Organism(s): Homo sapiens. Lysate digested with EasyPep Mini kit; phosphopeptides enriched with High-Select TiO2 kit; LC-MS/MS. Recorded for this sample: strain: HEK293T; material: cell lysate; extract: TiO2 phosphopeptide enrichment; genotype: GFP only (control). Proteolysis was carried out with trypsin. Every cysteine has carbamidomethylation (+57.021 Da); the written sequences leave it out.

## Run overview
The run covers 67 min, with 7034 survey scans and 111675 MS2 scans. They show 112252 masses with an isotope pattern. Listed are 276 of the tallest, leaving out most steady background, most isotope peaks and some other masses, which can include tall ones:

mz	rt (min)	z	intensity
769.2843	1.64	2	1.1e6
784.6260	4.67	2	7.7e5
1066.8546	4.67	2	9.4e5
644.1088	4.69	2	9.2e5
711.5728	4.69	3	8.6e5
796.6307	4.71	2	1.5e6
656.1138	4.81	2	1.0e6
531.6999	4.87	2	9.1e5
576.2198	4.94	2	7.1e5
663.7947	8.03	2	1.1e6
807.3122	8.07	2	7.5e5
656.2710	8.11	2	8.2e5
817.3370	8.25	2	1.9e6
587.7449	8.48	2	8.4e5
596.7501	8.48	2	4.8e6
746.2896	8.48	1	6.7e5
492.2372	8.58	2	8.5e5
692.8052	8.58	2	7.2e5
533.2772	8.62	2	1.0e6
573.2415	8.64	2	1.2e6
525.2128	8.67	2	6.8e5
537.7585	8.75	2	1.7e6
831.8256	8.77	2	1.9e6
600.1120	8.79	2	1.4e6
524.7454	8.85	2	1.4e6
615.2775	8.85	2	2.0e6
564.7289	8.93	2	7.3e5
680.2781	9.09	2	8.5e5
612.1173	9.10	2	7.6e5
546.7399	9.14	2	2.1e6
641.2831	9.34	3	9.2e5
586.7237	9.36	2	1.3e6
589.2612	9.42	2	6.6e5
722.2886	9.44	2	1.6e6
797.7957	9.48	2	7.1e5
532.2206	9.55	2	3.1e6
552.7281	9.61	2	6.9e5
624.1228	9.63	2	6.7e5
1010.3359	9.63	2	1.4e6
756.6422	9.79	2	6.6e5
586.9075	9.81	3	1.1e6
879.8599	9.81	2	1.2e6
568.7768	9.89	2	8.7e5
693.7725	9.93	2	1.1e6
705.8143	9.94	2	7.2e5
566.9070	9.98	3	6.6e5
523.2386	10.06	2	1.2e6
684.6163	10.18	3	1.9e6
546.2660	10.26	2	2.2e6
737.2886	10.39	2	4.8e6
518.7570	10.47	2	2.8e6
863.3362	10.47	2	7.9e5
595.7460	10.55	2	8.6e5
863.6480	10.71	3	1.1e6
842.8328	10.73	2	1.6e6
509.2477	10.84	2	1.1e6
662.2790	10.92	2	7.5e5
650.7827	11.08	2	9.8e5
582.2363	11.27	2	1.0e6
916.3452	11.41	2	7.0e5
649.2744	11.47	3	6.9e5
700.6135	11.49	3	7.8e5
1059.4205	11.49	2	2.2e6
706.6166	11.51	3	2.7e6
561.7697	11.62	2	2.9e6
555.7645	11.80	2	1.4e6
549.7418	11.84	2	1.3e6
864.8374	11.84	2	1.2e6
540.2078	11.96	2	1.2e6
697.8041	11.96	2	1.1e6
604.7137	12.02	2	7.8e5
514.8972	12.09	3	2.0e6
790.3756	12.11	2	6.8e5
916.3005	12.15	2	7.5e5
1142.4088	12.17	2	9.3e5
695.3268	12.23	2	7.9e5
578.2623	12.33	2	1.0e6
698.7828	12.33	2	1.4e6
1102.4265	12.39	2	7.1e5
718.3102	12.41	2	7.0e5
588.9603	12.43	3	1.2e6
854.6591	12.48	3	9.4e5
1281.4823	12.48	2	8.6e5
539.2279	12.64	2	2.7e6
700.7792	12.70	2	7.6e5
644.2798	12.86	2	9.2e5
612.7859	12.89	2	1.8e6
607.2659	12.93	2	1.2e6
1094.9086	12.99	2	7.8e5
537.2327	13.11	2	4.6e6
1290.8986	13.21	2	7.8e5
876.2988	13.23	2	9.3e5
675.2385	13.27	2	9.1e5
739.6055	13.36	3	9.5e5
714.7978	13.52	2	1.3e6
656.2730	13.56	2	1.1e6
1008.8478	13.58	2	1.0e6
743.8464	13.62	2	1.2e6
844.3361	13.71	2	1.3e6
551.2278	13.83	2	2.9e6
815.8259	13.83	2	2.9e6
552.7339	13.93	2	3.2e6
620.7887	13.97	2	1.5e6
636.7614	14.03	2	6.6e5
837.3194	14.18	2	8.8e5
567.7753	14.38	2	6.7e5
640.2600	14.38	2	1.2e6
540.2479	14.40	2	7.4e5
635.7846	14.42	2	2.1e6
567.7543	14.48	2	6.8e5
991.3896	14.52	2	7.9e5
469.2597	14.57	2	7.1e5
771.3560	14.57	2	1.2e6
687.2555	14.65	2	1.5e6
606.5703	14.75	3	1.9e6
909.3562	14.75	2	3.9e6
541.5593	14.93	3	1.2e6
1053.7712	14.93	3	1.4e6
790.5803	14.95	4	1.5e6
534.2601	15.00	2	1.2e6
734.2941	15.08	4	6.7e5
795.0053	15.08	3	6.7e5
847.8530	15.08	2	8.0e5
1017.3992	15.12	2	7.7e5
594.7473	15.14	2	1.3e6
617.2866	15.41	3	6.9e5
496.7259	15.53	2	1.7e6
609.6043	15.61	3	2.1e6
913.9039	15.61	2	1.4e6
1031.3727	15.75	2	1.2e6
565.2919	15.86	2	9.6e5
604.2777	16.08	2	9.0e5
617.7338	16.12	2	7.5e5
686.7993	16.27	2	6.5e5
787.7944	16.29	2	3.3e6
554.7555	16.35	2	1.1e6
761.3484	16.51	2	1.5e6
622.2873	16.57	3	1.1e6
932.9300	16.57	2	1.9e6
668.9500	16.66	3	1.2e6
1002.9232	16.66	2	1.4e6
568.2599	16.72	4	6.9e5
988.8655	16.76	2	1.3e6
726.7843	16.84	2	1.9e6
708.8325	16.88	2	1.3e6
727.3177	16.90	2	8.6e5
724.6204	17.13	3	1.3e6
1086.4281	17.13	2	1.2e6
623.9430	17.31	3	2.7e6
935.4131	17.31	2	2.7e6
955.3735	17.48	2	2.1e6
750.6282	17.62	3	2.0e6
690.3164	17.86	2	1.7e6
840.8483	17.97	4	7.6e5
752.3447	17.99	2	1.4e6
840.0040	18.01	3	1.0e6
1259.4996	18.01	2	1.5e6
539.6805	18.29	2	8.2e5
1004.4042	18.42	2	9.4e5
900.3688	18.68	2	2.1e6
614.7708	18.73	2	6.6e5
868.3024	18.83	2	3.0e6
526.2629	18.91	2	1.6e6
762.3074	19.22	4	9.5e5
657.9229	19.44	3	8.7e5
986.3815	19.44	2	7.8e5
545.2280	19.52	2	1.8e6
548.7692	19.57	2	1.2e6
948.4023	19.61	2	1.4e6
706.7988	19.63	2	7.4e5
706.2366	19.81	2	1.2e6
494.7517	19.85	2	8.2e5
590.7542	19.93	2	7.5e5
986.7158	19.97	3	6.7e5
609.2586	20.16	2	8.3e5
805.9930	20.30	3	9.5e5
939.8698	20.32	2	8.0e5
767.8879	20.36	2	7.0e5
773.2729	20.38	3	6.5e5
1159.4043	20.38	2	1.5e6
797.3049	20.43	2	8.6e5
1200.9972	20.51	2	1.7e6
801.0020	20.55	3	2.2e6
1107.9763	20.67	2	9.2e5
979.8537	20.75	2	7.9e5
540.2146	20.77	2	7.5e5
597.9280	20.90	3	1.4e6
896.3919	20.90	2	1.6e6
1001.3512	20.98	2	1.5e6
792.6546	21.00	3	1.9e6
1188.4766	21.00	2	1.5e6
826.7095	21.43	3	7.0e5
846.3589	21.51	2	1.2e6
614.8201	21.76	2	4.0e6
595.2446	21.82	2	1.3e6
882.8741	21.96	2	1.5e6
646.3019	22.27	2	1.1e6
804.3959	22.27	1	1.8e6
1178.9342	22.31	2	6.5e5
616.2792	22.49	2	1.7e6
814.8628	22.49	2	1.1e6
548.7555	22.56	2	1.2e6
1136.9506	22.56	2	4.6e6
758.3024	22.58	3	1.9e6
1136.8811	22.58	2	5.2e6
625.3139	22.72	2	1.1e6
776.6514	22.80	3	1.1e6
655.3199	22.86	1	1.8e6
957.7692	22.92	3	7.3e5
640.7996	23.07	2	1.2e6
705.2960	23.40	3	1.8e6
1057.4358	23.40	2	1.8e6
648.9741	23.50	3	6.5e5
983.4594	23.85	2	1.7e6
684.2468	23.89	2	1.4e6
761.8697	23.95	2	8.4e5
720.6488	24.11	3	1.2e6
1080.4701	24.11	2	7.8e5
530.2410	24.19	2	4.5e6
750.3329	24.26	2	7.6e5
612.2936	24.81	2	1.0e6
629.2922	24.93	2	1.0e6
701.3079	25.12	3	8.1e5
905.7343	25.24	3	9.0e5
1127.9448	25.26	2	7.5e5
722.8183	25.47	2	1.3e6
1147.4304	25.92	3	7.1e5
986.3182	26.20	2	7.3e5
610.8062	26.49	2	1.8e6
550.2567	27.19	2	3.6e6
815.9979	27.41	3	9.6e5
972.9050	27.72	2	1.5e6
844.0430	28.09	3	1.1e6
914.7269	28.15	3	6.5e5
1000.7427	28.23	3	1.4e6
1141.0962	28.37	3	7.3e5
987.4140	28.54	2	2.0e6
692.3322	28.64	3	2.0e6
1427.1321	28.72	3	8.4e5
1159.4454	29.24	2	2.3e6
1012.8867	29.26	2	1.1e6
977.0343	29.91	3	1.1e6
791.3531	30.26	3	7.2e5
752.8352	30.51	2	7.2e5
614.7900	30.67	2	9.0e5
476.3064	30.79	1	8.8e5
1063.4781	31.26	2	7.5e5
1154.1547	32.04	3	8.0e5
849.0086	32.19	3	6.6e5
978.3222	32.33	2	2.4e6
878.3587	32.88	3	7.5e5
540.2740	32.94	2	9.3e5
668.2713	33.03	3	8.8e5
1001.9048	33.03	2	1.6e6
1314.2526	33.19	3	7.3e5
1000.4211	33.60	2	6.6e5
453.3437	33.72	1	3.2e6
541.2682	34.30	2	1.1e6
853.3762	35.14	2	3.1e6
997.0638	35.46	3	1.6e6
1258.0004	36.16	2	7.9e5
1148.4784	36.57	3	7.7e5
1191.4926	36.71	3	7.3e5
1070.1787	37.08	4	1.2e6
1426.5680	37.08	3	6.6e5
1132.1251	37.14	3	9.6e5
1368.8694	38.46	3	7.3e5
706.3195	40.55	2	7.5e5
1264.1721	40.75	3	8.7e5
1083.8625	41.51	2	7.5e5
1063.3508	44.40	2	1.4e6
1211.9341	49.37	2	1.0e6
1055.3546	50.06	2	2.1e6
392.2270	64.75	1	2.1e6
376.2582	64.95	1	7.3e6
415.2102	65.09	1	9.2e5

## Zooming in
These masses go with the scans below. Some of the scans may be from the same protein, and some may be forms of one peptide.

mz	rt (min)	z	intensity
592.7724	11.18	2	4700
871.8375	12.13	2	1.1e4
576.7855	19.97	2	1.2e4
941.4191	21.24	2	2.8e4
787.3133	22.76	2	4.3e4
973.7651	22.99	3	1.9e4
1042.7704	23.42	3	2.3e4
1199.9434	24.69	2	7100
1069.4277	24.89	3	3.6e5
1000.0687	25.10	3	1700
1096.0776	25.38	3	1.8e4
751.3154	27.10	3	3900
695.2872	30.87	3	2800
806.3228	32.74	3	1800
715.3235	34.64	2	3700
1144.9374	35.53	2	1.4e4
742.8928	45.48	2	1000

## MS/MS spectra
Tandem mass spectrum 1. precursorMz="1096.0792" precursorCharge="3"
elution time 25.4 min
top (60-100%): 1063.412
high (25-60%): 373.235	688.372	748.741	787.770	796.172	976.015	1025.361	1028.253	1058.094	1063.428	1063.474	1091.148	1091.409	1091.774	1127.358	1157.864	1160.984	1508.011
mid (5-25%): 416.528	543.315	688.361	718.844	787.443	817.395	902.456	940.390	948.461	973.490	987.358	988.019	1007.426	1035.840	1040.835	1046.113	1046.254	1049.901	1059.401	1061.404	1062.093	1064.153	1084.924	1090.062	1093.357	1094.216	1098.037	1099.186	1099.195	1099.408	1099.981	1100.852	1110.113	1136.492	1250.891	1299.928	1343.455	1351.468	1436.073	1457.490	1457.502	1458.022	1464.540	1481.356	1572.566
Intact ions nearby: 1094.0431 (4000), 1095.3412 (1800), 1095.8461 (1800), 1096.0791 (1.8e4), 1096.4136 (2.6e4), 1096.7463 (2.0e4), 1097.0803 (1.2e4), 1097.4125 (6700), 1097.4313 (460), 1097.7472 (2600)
Putative peptide: KVTSPSSSSSS(ph)S(ph)SSDSES(ph)DDEADVSEVTPR (prob. 10%) / KVTSPSSSSSS(ph)SS(ph)SDSES(ph)DDEADVSEVTPR (prob. 10%) / KVTSPSSSSSSS(ph)S(ph)SDSES(ph)DDEADVSEVTPR (prob. 10%) / KVTSPSSSSSS(ph)S(ph)SSDS(ph)ESDDEADVSEVTPR (prob. 5%)
The peaks do not settle the modification site.
Peak identities under the best match: y6 at 688.361, y8 at 902.456, b10 at 948.461, y9 at 973.490, p-H3PO4³⁺ at 1063.412, p-H2O³⁺ at 1090.062, b24²⁺ at 1299.928, b25²⁺ at 1343.455, b13-H2O at 1351.468, b27²⁺ at 1457.502, b28²⁺ at 1508.011

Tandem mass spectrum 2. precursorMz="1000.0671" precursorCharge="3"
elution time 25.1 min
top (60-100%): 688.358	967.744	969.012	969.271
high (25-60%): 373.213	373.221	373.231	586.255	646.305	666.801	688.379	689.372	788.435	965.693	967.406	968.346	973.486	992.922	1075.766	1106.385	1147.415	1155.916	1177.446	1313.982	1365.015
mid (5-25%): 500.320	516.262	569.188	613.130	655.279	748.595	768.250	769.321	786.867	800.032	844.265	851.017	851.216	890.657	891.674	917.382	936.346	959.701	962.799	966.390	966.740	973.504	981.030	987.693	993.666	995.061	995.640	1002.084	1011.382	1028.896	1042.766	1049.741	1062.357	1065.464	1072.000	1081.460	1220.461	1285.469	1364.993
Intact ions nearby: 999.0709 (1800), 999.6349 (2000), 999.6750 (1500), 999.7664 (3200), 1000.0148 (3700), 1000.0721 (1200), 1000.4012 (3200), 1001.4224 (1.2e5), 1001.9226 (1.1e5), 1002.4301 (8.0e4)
Putative peptide: VTSPSSSSSSSSSDSES(ph)DDEADVSEVTPR (prob. 35%) / VTSPSSSSSSSSSDS(ph)ESDDEADVSEVTPR (prob. 15%) / VTSPSSSSS(ph)SSSSDSESDDEADVSEVTPR (prob. 5%) / VTSPSSSSSS(ph)SSSDSESDDEADVSEVTPR (prob. 5%)
The peaks do not settle the modification site.
Peak identities under the best match: y3 at 373.221, b7 at 646.305, y12²⁺ at 666.801, y6 at 688.358, p-H3PO4³⁺ at 967.406, p-H3PO4³⁺ iso1 at 967.744, y9 at 973.504, b12 at 1081.460, y23²⁺ at 1220.461

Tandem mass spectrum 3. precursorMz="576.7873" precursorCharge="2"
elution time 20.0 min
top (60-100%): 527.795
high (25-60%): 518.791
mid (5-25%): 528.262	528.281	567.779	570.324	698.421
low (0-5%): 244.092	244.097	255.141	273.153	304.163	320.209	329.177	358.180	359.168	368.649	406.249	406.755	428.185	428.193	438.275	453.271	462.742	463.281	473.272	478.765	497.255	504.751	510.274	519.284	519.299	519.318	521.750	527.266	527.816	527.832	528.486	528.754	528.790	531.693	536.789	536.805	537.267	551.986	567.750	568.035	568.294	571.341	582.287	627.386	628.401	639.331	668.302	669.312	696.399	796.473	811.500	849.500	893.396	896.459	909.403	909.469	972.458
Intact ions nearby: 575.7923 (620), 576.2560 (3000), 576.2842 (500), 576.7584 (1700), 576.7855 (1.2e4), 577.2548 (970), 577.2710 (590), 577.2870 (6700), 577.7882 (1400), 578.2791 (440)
Putative peptide: ENIKPSLGS(ph)K (prob. 75%) / ENIKPS(ph)LGSK (prob. 25%)
The peaks do not settle the modification site.
Peak identities under the best match: b2 at 244.092, y3-H3PO4 at 273.153, a3 at 329.177, y8-H3PO4²⁺ at 406.249, y8-H3PO4²⁺ iso1 at 406.755, y9-H3PO4²⁺ at 463.281, y5-H3PO4 at 473.272, p-H3PO4²⁺ at 527.795, p-H2O²⁺ at 567.779, y6-H3PO4 at 570.324, y6 at 668.302, y7-H3PO4 at 698.421, y8-H3PO4 at 811.500, y8 at 909.469

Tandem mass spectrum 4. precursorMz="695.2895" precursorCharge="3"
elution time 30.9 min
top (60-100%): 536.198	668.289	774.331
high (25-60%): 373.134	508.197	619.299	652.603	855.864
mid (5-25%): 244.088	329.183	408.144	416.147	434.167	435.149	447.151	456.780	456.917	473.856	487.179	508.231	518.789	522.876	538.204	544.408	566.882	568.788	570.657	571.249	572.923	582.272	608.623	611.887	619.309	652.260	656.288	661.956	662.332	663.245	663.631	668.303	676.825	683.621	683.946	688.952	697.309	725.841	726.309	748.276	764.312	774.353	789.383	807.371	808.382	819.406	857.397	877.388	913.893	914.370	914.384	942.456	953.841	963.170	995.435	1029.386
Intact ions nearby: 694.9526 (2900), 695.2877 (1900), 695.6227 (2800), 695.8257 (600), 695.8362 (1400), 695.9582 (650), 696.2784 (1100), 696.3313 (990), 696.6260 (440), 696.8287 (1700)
Putative peptide: GAEDYPDPPIPHS(ph)YSSDR selected as M+1 (prob. 15%) / GAEDYPDPPIPHSYS(ph)SDR selected as M+1 (prob. 10%) / GAEDYPDPPIPHSYSS(ph)DR selected as M+1 (prob. 10%)
The peaks do not settle the modification site.
Peak identities under the best match: b4 at 373.134, b5 at 536.198, y11-H3PO4²⁺ at 619.299, y11²⁺ at 668.289, p-H2O³⁺ at 688.952, b7 at 748.276, y13²⁺ at 774.331, y14²⁺ at 855.864

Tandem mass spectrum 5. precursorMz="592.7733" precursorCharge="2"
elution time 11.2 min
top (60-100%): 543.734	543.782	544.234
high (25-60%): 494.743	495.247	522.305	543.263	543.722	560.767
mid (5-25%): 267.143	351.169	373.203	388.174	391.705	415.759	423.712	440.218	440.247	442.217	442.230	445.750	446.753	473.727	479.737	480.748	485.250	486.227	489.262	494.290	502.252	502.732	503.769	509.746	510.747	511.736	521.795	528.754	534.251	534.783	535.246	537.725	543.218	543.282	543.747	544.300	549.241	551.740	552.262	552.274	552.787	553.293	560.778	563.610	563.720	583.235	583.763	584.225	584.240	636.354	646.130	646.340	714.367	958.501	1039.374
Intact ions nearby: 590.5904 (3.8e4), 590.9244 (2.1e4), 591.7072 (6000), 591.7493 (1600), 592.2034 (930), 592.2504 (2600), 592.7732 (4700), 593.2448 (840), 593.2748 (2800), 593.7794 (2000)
Putative peptide: AGLQM(ox)KS(ph)PEK (prob. 90%)
Peak identities: y3 at 373.203, y4-H3PO4 at 442.230, y8²⁺ at 528.754, p-H3PO4²⁺ at 543.782, p-H2O²⁺ at 583.763, b7-H3PO4 at 714.367, y8-H3PO4 at 958.501

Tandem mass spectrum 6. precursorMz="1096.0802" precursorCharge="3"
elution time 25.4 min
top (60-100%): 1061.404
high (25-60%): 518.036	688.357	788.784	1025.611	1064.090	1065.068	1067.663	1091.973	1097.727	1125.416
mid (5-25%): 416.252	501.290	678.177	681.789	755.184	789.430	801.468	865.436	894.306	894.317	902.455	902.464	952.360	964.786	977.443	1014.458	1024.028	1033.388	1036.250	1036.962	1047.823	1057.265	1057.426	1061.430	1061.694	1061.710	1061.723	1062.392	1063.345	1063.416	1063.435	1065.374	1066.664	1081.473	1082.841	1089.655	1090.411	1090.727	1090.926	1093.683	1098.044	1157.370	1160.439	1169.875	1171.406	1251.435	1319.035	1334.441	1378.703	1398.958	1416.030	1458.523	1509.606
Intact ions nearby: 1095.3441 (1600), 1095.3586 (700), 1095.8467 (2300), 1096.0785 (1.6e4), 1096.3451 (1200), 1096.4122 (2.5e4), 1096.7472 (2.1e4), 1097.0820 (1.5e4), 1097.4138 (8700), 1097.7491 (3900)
Putative peptide: no peptide assigned

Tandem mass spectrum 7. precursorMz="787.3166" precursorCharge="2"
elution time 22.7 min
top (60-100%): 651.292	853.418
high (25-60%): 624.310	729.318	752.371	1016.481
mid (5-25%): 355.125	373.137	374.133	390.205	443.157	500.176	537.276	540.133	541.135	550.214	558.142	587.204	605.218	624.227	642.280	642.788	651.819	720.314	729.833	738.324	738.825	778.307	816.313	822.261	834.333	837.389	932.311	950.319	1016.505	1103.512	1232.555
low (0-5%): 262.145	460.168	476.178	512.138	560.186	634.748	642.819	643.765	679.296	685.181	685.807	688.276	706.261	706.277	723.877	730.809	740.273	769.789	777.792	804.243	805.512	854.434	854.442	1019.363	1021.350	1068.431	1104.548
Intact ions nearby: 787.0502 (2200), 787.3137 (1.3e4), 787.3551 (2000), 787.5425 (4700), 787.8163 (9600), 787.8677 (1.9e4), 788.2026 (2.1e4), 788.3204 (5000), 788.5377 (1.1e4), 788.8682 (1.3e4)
Putative peptide: SSS(ph)ESYTQSFQSR (prob. 85%) / S(ph)SSESYTQSFQSR (prob. 5%) / SS(ph)SESYTQSFQSR (prob. 5%)
The peaks do not settle the modification site.
Peak identities under the best match: b4-H3PO4 at 373.137, y3 at 390.205, b5-H3PO4 at 460.168, y4 at 537.276, b5-H2O at 540.133, b5 at 558.142, y5 at 624.310, y11-H3PO4²⁺ at 651.292, p-H3PO4²⁺ at 738.324, p-H3PO4²⁺ iso1 at 738.825, y6 at 752.371, p-H2O²⁺ at 778.307, b7-H2O at 804.243, b7 at 822.261, y7 at 853.418, b8-H2O at 932.311, b8 at 950.319, y8 at 1016.481, y9 at 1103.512, y10 at 1232.555

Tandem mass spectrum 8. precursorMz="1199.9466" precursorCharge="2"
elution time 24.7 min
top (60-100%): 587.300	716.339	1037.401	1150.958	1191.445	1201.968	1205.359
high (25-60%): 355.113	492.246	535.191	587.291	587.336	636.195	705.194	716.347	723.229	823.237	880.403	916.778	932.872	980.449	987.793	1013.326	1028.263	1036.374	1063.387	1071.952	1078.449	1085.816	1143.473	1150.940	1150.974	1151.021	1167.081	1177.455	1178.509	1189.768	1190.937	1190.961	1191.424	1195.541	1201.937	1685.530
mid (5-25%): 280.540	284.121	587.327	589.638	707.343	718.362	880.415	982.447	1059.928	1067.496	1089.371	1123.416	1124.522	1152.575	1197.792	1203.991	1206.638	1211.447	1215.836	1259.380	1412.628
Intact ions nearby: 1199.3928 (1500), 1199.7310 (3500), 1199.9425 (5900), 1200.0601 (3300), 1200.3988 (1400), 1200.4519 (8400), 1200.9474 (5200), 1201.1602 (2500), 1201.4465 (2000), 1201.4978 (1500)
Putative peptide: EDSCSGSDAGS(ph)AAGSTYEPSPMR (prob. 35%) / EDSCSGS(ph)DAGSAAGSTYEPSPMR (prob. 25%) / EDSCS(ph)GSDAGSAAGSTYEPSPMR (prob. 15%) / EDS(ph)CSGSDAGSAAGSTYEPSPMR (prob. 10%)
The peaks do not settle the modification site.
Peak identities under the best match: y5 at 587.300, b6 at 636.195, y6 at 716.339, b7 at 723.229, y8 at 980.449, y9 at 1067.496, y10 at 1124.522, p-H3PO4²⁺ at 1150.958, y11-NH3 at 1178.509, p-H2O²⁺ at 1190.937, p-NH3²⁺ at 1191.424, p-H2O²⁺ iso1 at 1191.445, y11 at 1195.541

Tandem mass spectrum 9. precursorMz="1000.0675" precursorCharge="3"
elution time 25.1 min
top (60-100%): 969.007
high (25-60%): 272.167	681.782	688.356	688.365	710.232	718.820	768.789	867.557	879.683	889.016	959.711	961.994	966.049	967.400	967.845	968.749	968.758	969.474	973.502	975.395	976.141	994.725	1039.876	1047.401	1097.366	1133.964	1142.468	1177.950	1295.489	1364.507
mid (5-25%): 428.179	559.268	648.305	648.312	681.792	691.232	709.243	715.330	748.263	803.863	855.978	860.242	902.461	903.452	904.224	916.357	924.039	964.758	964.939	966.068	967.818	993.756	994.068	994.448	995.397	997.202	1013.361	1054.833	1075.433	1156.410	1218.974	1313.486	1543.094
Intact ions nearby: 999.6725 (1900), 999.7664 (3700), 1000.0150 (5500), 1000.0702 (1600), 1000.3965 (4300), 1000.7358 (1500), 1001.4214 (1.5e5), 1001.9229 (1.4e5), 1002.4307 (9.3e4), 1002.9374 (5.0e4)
Putative peptide: VTSPSSSSSSSSSDSES(ph)DDEADVSEVTPR (prob. 15%) / VTS(ph)PSSSSSSSSSDSESDDEADVSEVTPR (prob. 10%) / VTSPSSSSSSSSSDS(ph)ESDDEADVSEVTPR (prob. 5%)
The peaks do not settle the modification site.
Peak identities under the best match: y2 at 272.167, b6 at 559.268, y6 at 688.365, b8-H2O at 715.330, y8 at 902.461, p-H3PO4³⁺ at 967.400, y9 at 973.502, p-H2O³⁺ at 994.068, b11 at 994.448

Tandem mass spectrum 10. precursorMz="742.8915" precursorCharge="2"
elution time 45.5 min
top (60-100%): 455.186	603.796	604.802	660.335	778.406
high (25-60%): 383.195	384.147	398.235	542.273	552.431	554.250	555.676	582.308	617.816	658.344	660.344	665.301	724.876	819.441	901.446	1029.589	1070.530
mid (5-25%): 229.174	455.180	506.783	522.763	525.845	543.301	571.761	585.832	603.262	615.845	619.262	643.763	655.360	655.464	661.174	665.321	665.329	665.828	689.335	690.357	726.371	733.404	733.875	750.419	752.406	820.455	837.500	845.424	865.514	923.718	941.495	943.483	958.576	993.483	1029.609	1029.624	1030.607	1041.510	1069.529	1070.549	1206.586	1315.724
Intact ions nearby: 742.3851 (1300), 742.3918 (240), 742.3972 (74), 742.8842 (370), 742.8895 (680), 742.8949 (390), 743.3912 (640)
Putative peptide: none found

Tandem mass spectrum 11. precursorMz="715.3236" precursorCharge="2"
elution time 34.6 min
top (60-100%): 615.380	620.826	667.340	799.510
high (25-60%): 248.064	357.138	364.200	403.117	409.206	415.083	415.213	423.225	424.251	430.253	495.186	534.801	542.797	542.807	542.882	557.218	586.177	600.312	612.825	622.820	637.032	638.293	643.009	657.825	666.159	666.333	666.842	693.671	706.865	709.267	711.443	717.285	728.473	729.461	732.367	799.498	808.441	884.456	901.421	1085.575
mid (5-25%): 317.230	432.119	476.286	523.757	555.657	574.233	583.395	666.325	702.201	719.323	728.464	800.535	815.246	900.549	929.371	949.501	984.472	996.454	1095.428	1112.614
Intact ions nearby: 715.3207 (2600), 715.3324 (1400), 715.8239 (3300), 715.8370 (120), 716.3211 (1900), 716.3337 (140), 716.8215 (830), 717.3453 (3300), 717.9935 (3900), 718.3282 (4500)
Putative peptide: SCS(ph)DTALNAIVAK (prob. 80%) / S(ph)CSDTALNAIVAK (prob. 15%)
The peaks do not settle the modification site.
Peak identities under the best match: b4-H3PO4 at 432.119, y11-H3PO4²⁺ at 542.807, y6 at 615.380, y12-H3PO4²⁺ at 622.820, p-H3PO4²⁺ at 666.333, y7-NH3 at 711.443, b7-H3PO4 at 717.285, y7 at 728.464, y8 at 799.498, y9 at 900.549, b10-H2O at 1095.428

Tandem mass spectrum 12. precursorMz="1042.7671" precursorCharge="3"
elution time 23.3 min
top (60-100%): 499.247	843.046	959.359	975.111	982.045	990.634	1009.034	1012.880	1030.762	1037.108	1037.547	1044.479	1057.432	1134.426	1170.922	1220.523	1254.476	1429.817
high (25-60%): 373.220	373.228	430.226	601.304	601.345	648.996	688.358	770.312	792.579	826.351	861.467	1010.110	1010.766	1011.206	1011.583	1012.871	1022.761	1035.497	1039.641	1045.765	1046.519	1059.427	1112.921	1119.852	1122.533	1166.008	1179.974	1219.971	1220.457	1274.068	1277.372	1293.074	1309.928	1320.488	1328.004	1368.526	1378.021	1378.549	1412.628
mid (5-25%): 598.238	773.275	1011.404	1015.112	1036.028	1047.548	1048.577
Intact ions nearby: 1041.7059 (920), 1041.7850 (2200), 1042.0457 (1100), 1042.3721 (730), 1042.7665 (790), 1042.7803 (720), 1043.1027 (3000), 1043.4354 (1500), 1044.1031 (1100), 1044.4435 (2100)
Putative peptide: KVTSPSSSSSSSSSDSES(ph)DDEADVSEVTPR (prob. 25%) / KVTSPSSSSSSSSSDS(ph)ESDDEADVSEVTPR (prob. 15%) / KVTSPSSSSSSSSS(ph)DSESDDEADVSEVTPR (prob. 10%) / KVTSPSSSSSSSS(ph)SDSESDDEADVSEVTPR (prob. 10%)
The peaks do not settle the modification site.
Peak identities under the best match: y3 at 373.220, y6 at 688.358, y17²⁺ at 959.359, p-H3PO4³⁺ at 1010.110, b20²⁺ at 1012.880, b11 at 1035.497, b22²⁺ at 1112.921, b12 at 1122.533, b24²⁺ at 1219.971, y23²⁺ at 1220.457, b25-H2O²⁺ at 1254.476, b26²⁺ at 1328.004, b27-H2O²⁺ at 1368.526

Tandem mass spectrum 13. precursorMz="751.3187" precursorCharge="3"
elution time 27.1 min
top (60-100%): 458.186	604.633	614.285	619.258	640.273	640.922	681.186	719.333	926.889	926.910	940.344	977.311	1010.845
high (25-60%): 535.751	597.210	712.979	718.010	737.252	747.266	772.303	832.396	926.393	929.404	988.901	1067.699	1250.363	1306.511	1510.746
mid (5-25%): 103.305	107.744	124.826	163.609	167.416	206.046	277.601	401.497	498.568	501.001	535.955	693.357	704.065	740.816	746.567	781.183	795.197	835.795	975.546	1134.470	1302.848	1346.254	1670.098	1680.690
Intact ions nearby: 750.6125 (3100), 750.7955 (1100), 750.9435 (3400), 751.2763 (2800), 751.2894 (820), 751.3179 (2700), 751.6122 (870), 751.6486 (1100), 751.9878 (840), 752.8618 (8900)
Putative peptide: GDDLGAQDGVSS(ph)PAAS(ph)PGHVVR (prob. 70%) / GDDLGAQDGVS(ph)SPAAS(ph)PGHVVR (prob. 15%)
The peaks do not settle the modification site.
Peak identities under the best match: b5 at 458.186, y10²⁺ at 535.751, y11²⁺ at 619.258, y14²⁺ at 740.816, b8 at 772.303, y18²⁺ at 926.393, y18²⁺ iso1 at 926.889, b19²⁺ at 940.344

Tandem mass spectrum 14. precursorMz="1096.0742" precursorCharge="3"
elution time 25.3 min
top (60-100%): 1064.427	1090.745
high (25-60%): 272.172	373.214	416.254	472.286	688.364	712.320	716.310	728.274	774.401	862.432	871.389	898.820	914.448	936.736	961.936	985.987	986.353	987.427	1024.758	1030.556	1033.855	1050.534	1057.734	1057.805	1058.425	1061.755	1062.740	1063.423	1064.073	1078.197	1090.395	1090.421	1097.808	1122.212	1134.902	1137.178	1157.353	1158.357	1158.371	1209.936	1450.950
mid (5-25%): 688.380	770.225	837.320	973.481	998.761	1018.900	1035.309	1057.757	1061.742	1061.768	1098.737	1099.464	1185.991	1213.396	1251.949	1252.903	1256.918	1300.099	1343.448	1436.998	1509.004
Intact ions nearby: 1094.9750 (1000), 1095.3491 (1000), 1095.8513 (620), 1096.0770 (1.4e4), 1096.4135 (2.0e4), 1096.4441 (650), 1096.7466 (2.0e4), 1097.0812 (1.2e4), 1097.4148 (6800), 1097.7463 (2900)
Putative peptide: KVTSPSSSSSS(ph)S(ph)SSDSES(ph)DDEADVSEVTPR (prob. 15%) / KVTSPSSSSS(ph)S(ph)SSSDSES(ph)DDEADVSEVTPR (prob. 10%) / KVTSPSSSSSS(ph)S(ph)SSDS(ph)ESDDEADVSEVTPR (prob. 10%) / KVTSPSSSSS(ph)SS(ph)SSDSES(ph)DDEADVSEVTPR (prob. 10%)
The peaks do not settle the modification site.
Peak identities under the best match: y2 at 272.172, y3 at 373.214, b4 at 416.254, y4 at 472.286, y6 at 688.364, b8 at 774.401, y9 at 973.481, b19-H3PO4²⁺ at 986.353, b19²⁺ at 1035.309, p-H3PO4³⁺ at 1063.423, p-NH3³⁺ at 1090.395, b21²⁺ at 1157.353, y21²⁺ at 1213.396, y22²⁺ at 1256.918, b25²⁺ at 1343.448

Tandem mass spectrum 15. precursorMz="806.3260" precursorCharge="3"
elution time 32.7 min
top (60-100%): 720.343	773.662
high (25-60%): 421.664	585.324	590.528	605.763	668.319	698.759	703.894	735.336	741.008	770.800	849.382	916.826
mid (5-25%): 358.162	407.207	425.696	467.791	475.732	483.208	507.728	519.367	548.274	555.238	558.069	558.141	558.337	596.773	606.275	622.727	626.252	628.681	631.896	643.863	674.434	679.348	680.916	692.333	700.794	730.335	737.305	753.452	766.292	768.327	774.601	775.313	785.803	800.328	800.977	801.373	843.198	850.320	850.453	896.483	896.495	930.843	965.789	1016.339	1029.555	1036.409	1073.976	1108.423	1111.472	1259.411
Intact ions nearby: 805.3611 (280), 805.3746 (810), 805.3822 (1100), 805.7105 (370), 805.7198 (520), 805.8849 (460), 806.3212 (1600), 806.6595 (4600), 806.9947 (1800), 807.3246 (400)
Putative peptide: KDIEVLS(ph)EDT(ph)DYEEDEVTK (prob. 50%) / KDIEVLS(ph)EDTDY(ph)EEDEVTK (prob. 35%) / KDIEVLSEDT(ph)DY(ph)EEDEVTK (prob. 5%)
The peaks do not settle the modification site.
Peak identities under the best match: internal-DIE at 358.162, b9²⁺ at 555.238, b5 at 585.324, y10-H3PO4²⁺ at 605.763, y6 at 720.343, p-H3PO4³⁺ at 773.662, p-H2O³⁺ at 800.328, y7 at 849.382, b8-H3PO4 at 896.483, y14²⁺ at 916.826, b17-H3PO4²⁺ at 1036.409

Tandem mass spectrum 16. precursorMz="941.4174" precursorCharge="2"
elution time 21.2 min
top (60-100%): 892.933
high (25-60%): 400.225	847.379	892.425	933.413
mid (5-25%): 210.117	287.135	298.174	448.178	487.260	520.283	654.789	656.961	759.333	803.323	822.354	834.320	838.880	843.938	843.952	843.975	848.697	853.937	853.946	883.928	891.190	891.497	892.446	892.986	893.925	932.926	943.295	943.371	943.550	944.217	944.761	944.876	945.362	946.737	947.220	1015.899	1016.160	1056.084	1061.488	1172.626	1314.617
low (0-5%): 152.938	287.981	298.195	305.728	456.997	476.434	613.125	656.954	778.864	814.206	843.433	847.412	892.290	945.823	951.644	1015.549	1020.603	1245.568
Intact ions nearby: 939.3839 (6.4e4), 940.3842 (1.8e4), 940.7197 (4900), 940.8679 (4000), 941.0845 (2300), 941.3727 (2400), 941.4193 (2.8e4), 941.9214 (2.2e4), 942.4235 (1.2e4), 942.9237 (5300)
Putative peptide: STPLAS(ph)PSPS(ph)PGRSPQR (prob. 35%) / STPLAS(ph)PSPSPGRS(ph)PQR (prob. 20%) / S(ph)TPLASPSPS(ph)PGRSPQR (prob. 10%) / STPLASPS(ph)PS(ph)PGRSPQR (prob. 5%)
The peaks do not settle the modification site.
Peak identities under the best match: y3 at 400.225, y4 at 487.260, b8-H2O at 803.323, y15²⁺ at 847.379, p-H3PO4²⁺ at 892.425, y9 at 1061.488, y11 at 1245.568, y12-H3PO4 at 1314.617

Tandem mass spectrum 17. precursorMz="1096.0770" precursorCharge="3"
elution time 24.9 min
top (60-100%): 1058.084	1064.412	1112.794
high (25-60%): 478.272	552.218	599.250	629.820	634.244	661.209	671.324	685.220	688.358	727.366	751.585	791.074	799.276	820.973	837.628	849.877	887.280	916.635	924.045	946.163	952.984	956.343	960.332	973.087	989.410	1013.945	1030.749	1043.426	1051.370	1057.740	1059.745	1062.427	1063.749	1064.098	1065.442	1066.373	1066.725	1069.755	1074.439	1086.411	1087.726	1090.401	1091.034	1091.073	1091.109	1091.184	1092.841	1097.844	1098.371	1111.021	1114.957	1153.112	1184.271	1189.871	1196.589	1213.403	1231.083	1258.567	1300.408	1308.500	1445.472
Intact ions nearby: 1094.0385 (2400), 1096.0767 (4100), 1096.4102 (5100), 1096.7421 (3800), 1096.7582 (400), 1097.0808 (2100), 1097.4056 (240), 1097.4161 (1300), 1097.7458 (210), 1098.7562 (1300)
Putative peptide: none found

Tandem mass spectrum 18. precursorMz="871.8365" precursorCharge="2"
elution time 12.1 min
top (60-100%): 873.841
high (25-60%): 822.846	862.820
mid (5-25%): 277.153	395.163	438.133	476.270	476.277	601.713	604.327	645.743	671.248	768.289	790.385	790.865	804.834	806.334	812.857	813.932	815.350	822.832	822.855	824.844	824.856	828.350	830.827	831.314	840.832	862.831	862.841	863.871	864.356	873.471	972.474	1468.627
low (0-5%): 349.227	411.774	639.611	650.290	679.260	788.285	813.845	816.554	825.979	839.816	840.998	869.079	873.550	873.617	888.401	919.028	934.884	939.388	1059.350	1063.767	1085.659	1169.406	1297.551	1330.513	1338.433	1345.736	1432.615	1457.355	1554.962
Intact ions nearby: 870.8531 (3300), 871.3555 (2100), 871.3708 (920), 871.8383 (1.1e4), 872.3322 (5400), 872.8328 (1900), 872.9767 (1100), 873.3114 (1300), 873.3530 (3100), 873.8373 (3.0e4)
Putative peptide: EHQEM(ox)DEGS(ph)QSLEK (prob. 85%)
Peak identities: b3 at 395.163, y4 at 476.270, y10-NH3²⁺ at 601.713, y5 at 604.327, b5 at 671.248, p-H3PO4²⁺ at 822.846, y7 at 828.350, p-H2O²⁺ at 862.831, y8-H2O at 939.388, b10-H3PO4 at 1169.406

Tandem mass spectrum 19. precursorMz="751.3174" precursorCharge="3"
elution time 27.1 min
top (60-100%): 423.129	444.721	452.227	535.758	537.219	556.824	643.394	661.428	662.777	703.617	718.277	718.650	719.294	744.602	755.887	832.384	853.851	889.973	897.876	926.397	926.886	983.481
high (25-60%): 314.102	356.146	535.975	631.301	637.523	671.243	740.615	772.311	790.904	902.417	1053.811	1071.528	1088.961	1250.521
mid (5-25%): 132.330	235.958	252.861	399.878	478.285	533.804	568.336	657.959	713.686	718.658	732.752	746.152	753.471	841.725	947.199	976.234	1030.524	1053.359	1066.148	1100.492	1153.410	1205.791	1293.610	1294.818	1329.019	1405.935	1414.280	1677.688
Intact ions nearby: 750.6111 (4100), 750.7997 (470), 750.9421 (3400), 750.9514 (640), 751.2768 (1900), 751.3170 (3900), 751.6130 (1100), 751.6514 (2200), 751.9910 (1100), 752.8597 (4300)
Putative peptide: GDDLGAQDGVSS(ph)PAAS(ph)PGHVVR (prob. 55%) / GDDLGAQDGVS(ph)SPAAS(ph)PGHVVR (prob. 35%)
The peaks do not settle the modification site.
Peak identities under the best match: y10²⁺ at 535.758, y12²⁺ at 662.777, p-H3PO4³⁺ at 718.658, b8 at 772.311, y16-NH3²⁺ at 853.851, y17²⁺ at 897.876, y8 at 902.417, y18²⁺ at 926.397, y21-H2O²⁺ at 1088.961

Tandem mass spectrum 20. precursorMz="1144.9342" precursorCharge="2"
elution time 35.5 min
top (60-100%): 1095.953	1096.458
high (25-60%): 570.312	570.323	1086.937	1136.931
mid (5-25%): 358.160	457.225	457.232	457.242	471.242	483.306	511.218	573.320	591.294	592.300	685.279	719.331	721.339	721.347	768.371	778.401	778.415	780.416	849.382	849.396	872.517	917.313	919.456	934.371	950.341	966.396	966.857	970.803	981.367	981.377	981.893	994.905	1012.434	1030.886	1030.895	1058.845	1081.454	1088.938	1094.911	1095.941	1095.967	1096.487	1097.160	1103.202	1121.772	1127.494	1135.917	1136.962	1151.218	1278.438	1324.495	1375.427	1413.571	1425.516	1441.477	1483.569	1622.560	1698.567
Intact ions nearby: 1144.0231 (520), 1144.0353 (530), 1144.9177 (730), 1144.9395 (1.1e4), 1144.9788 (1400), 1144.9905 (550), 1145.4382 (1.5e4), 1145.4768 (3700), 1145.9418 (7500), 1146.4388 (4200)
Putative peptide: DIEVLS(ph)EDT(ph)DYEEDEVTK (prob. 95%)
Peak identities: b3 at 358.160, b4 at 457.232, b5 at 570.312, y5 at 591.294, b7-H3PO4 at 768.371, y7 at 849.382, b8 at 981.377, y16-H3PO4²⁺ at 981.893, y8 at 1012.434, y16²⁺ at 1030.886, p-H3PO4²⁺ at 1095.941, y9 at 1127.494, p-H2O²⁺ at 1135.917, b13 at 1698.567

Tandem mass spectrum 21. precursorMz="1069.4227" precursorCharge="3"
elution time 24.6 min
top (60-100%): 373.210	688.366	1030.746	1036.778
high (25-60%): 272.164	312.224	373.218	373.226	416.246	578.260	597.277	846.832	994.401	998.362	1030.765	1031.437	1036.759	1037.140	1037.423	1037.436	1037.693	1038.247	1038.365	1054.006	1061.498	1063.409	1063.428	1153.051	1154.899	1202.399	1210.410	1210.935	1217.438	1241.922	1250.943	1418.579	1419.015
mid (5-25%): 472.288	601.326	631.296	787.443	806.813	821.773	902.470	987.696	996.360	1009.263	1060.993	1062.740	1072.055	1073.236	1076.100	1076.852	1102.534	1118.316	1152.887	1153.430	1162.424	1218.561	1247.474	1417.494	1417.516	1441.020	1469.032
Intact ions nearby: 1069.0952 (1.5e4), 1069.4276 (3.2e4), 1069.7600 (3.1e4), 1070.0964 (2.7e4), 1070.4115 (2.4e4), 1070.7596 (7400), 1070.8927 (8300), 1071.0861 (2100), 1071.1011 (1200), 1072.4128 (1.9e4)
Putative peptide: unassigned

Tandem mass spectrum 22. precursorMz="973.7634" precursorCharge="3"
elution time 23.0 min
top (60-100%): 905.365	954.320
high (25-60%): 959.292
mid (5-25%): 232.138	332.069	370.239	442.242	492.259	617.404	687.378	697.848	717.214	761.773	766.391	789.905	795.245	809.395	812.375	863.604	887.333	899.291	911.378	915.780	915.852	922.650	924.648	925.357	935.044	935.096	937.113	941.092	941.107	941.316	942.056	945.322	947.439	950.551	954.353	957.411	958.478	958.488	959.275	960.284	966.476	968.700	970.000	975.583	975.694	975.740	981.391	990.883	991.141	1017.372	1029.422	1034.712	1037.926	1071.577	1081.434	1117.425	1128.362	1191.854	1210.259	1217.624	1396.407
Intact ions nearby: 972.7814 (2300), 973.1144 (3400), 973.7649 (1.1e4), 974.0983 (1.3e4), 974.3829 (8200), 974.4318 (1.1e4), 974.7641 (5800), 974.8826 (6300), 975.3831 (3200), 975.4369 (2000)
Putative peptide: KIQQGEEEEKES(ph)S(ph)GEIEAAPVTGTGR (prob. 60%)
Peak identities: y2 at 232.138, b3 at 370.239, y7 at 687.378, b15-H2O²⁺ at 915.852, p-H3PO4³⁺ at 941.107, y10 at 958.488, b16²⁺ at 981.391, y11 at 1071.577, b18²⁺ at 1081.434

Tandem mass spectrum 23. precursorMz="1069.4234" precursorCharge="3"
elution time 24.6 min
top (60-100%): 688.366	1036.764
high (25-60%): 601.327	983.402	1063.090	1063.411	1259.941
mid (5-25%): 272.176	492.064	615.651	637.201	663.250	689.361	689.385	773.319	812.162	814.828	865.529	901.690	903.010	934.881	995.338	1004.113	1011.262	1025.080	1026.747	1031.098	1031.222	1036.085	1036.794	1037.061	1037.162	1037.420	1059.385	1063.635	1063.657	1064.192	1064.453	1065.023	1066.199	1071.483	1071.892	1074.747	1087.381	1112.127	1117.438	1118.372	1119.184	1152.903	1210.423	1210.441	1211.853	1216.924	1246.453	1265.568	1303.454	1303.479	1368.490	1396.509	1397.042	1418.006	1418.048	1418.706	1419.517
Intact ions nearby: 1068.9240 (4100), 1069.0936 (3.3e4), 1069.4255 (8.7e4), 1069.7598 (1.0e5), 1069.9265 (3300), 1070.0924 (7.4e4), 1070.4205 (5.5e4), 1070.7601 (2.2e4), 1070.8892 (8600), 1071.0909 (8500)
Putative peptide: none found

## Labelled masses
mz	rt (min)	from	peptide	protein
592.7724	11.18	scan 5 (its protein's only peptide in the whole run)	AGLQM(ox)KS(ph)PEK	PYGO2 (rests on one peptide)
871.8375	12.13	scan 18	EHQEM(ox)DEGS(ph)QSLEK	AHCTF1
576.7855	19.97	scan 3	ENIKPSLGS(ph)K (site uncertain)	ARID4B
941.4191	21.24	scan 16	STPLAS(ph)PSPS(ph)PGRSPQR (only a guess)	AHCTF1, if the peptide is right
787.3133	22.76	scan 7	SSS(ph)ESYTQSFQSR (site uncertain)	PI4K2A
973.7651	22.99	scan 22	KIQQGEEEEKES(ph)S(ph)GEIEAAPVTGTGR (uncertain)	HEATR6, if the peptide is right
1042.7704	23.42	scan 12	KVTSPSSSSSSSSSDSES(ph)DDEADVSEVTPR (only a guess)	NDUFV3, if the peptide is right
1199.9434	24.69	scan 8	EDSCSGSDAGS(ph)AAGSTYEPSPMR (site uncertain)	HEATR6
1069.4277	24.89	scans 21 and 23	no label	-
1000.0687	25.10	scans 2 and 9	VTSPSSSSSSSSSDSES(ph)DDEADVSEVTPR (only a guess)	NDUFV3, if the peptide is right
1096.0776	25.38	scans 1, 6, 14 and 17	KVTSPSSSSSS(ph)S(ph)SSDSES(ph)DDEADVSEVTPR (only a guess)	NDUFV3, if the peptide is right
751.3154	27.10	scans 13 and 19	GDDLGAQDGVSS(ph)PAAS(ph)PGHVVR (site uncertain)	CDR2L
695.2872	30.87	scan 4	GAEDYPDPPIPHS(ph)YSSDR selected as M+1 (only a guess)	SORBS2, if the peptide is right
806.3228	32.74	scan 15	KDIEVLS(ph)EDT(ph)DYEEDEVTK (site uncertain)	ARID4B
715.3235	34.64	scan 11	SCS(ph)DTALNAIVAK (site uncertain)	CDR2L
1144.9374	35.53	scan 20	DIEVLS(ph)EDT(ph)DYEEDEVTK	ARID4B
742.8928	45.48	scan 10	no label	-

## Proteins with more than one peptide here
- Scans 3, 15 and 20: 3 peptides of AT-rich interactive domain-containing protein 4B (ARID4B, Q4LE39). These scans cover residues 463-472 and 784-802 of its 1312 residues.
- Scans 11, 13 and 19: 2 peptides of Cerebellar degeneration-related protein 2-like (CDR2L, Q86X02). These scans cover residues 293-314 and 316-328 of its 465 residues.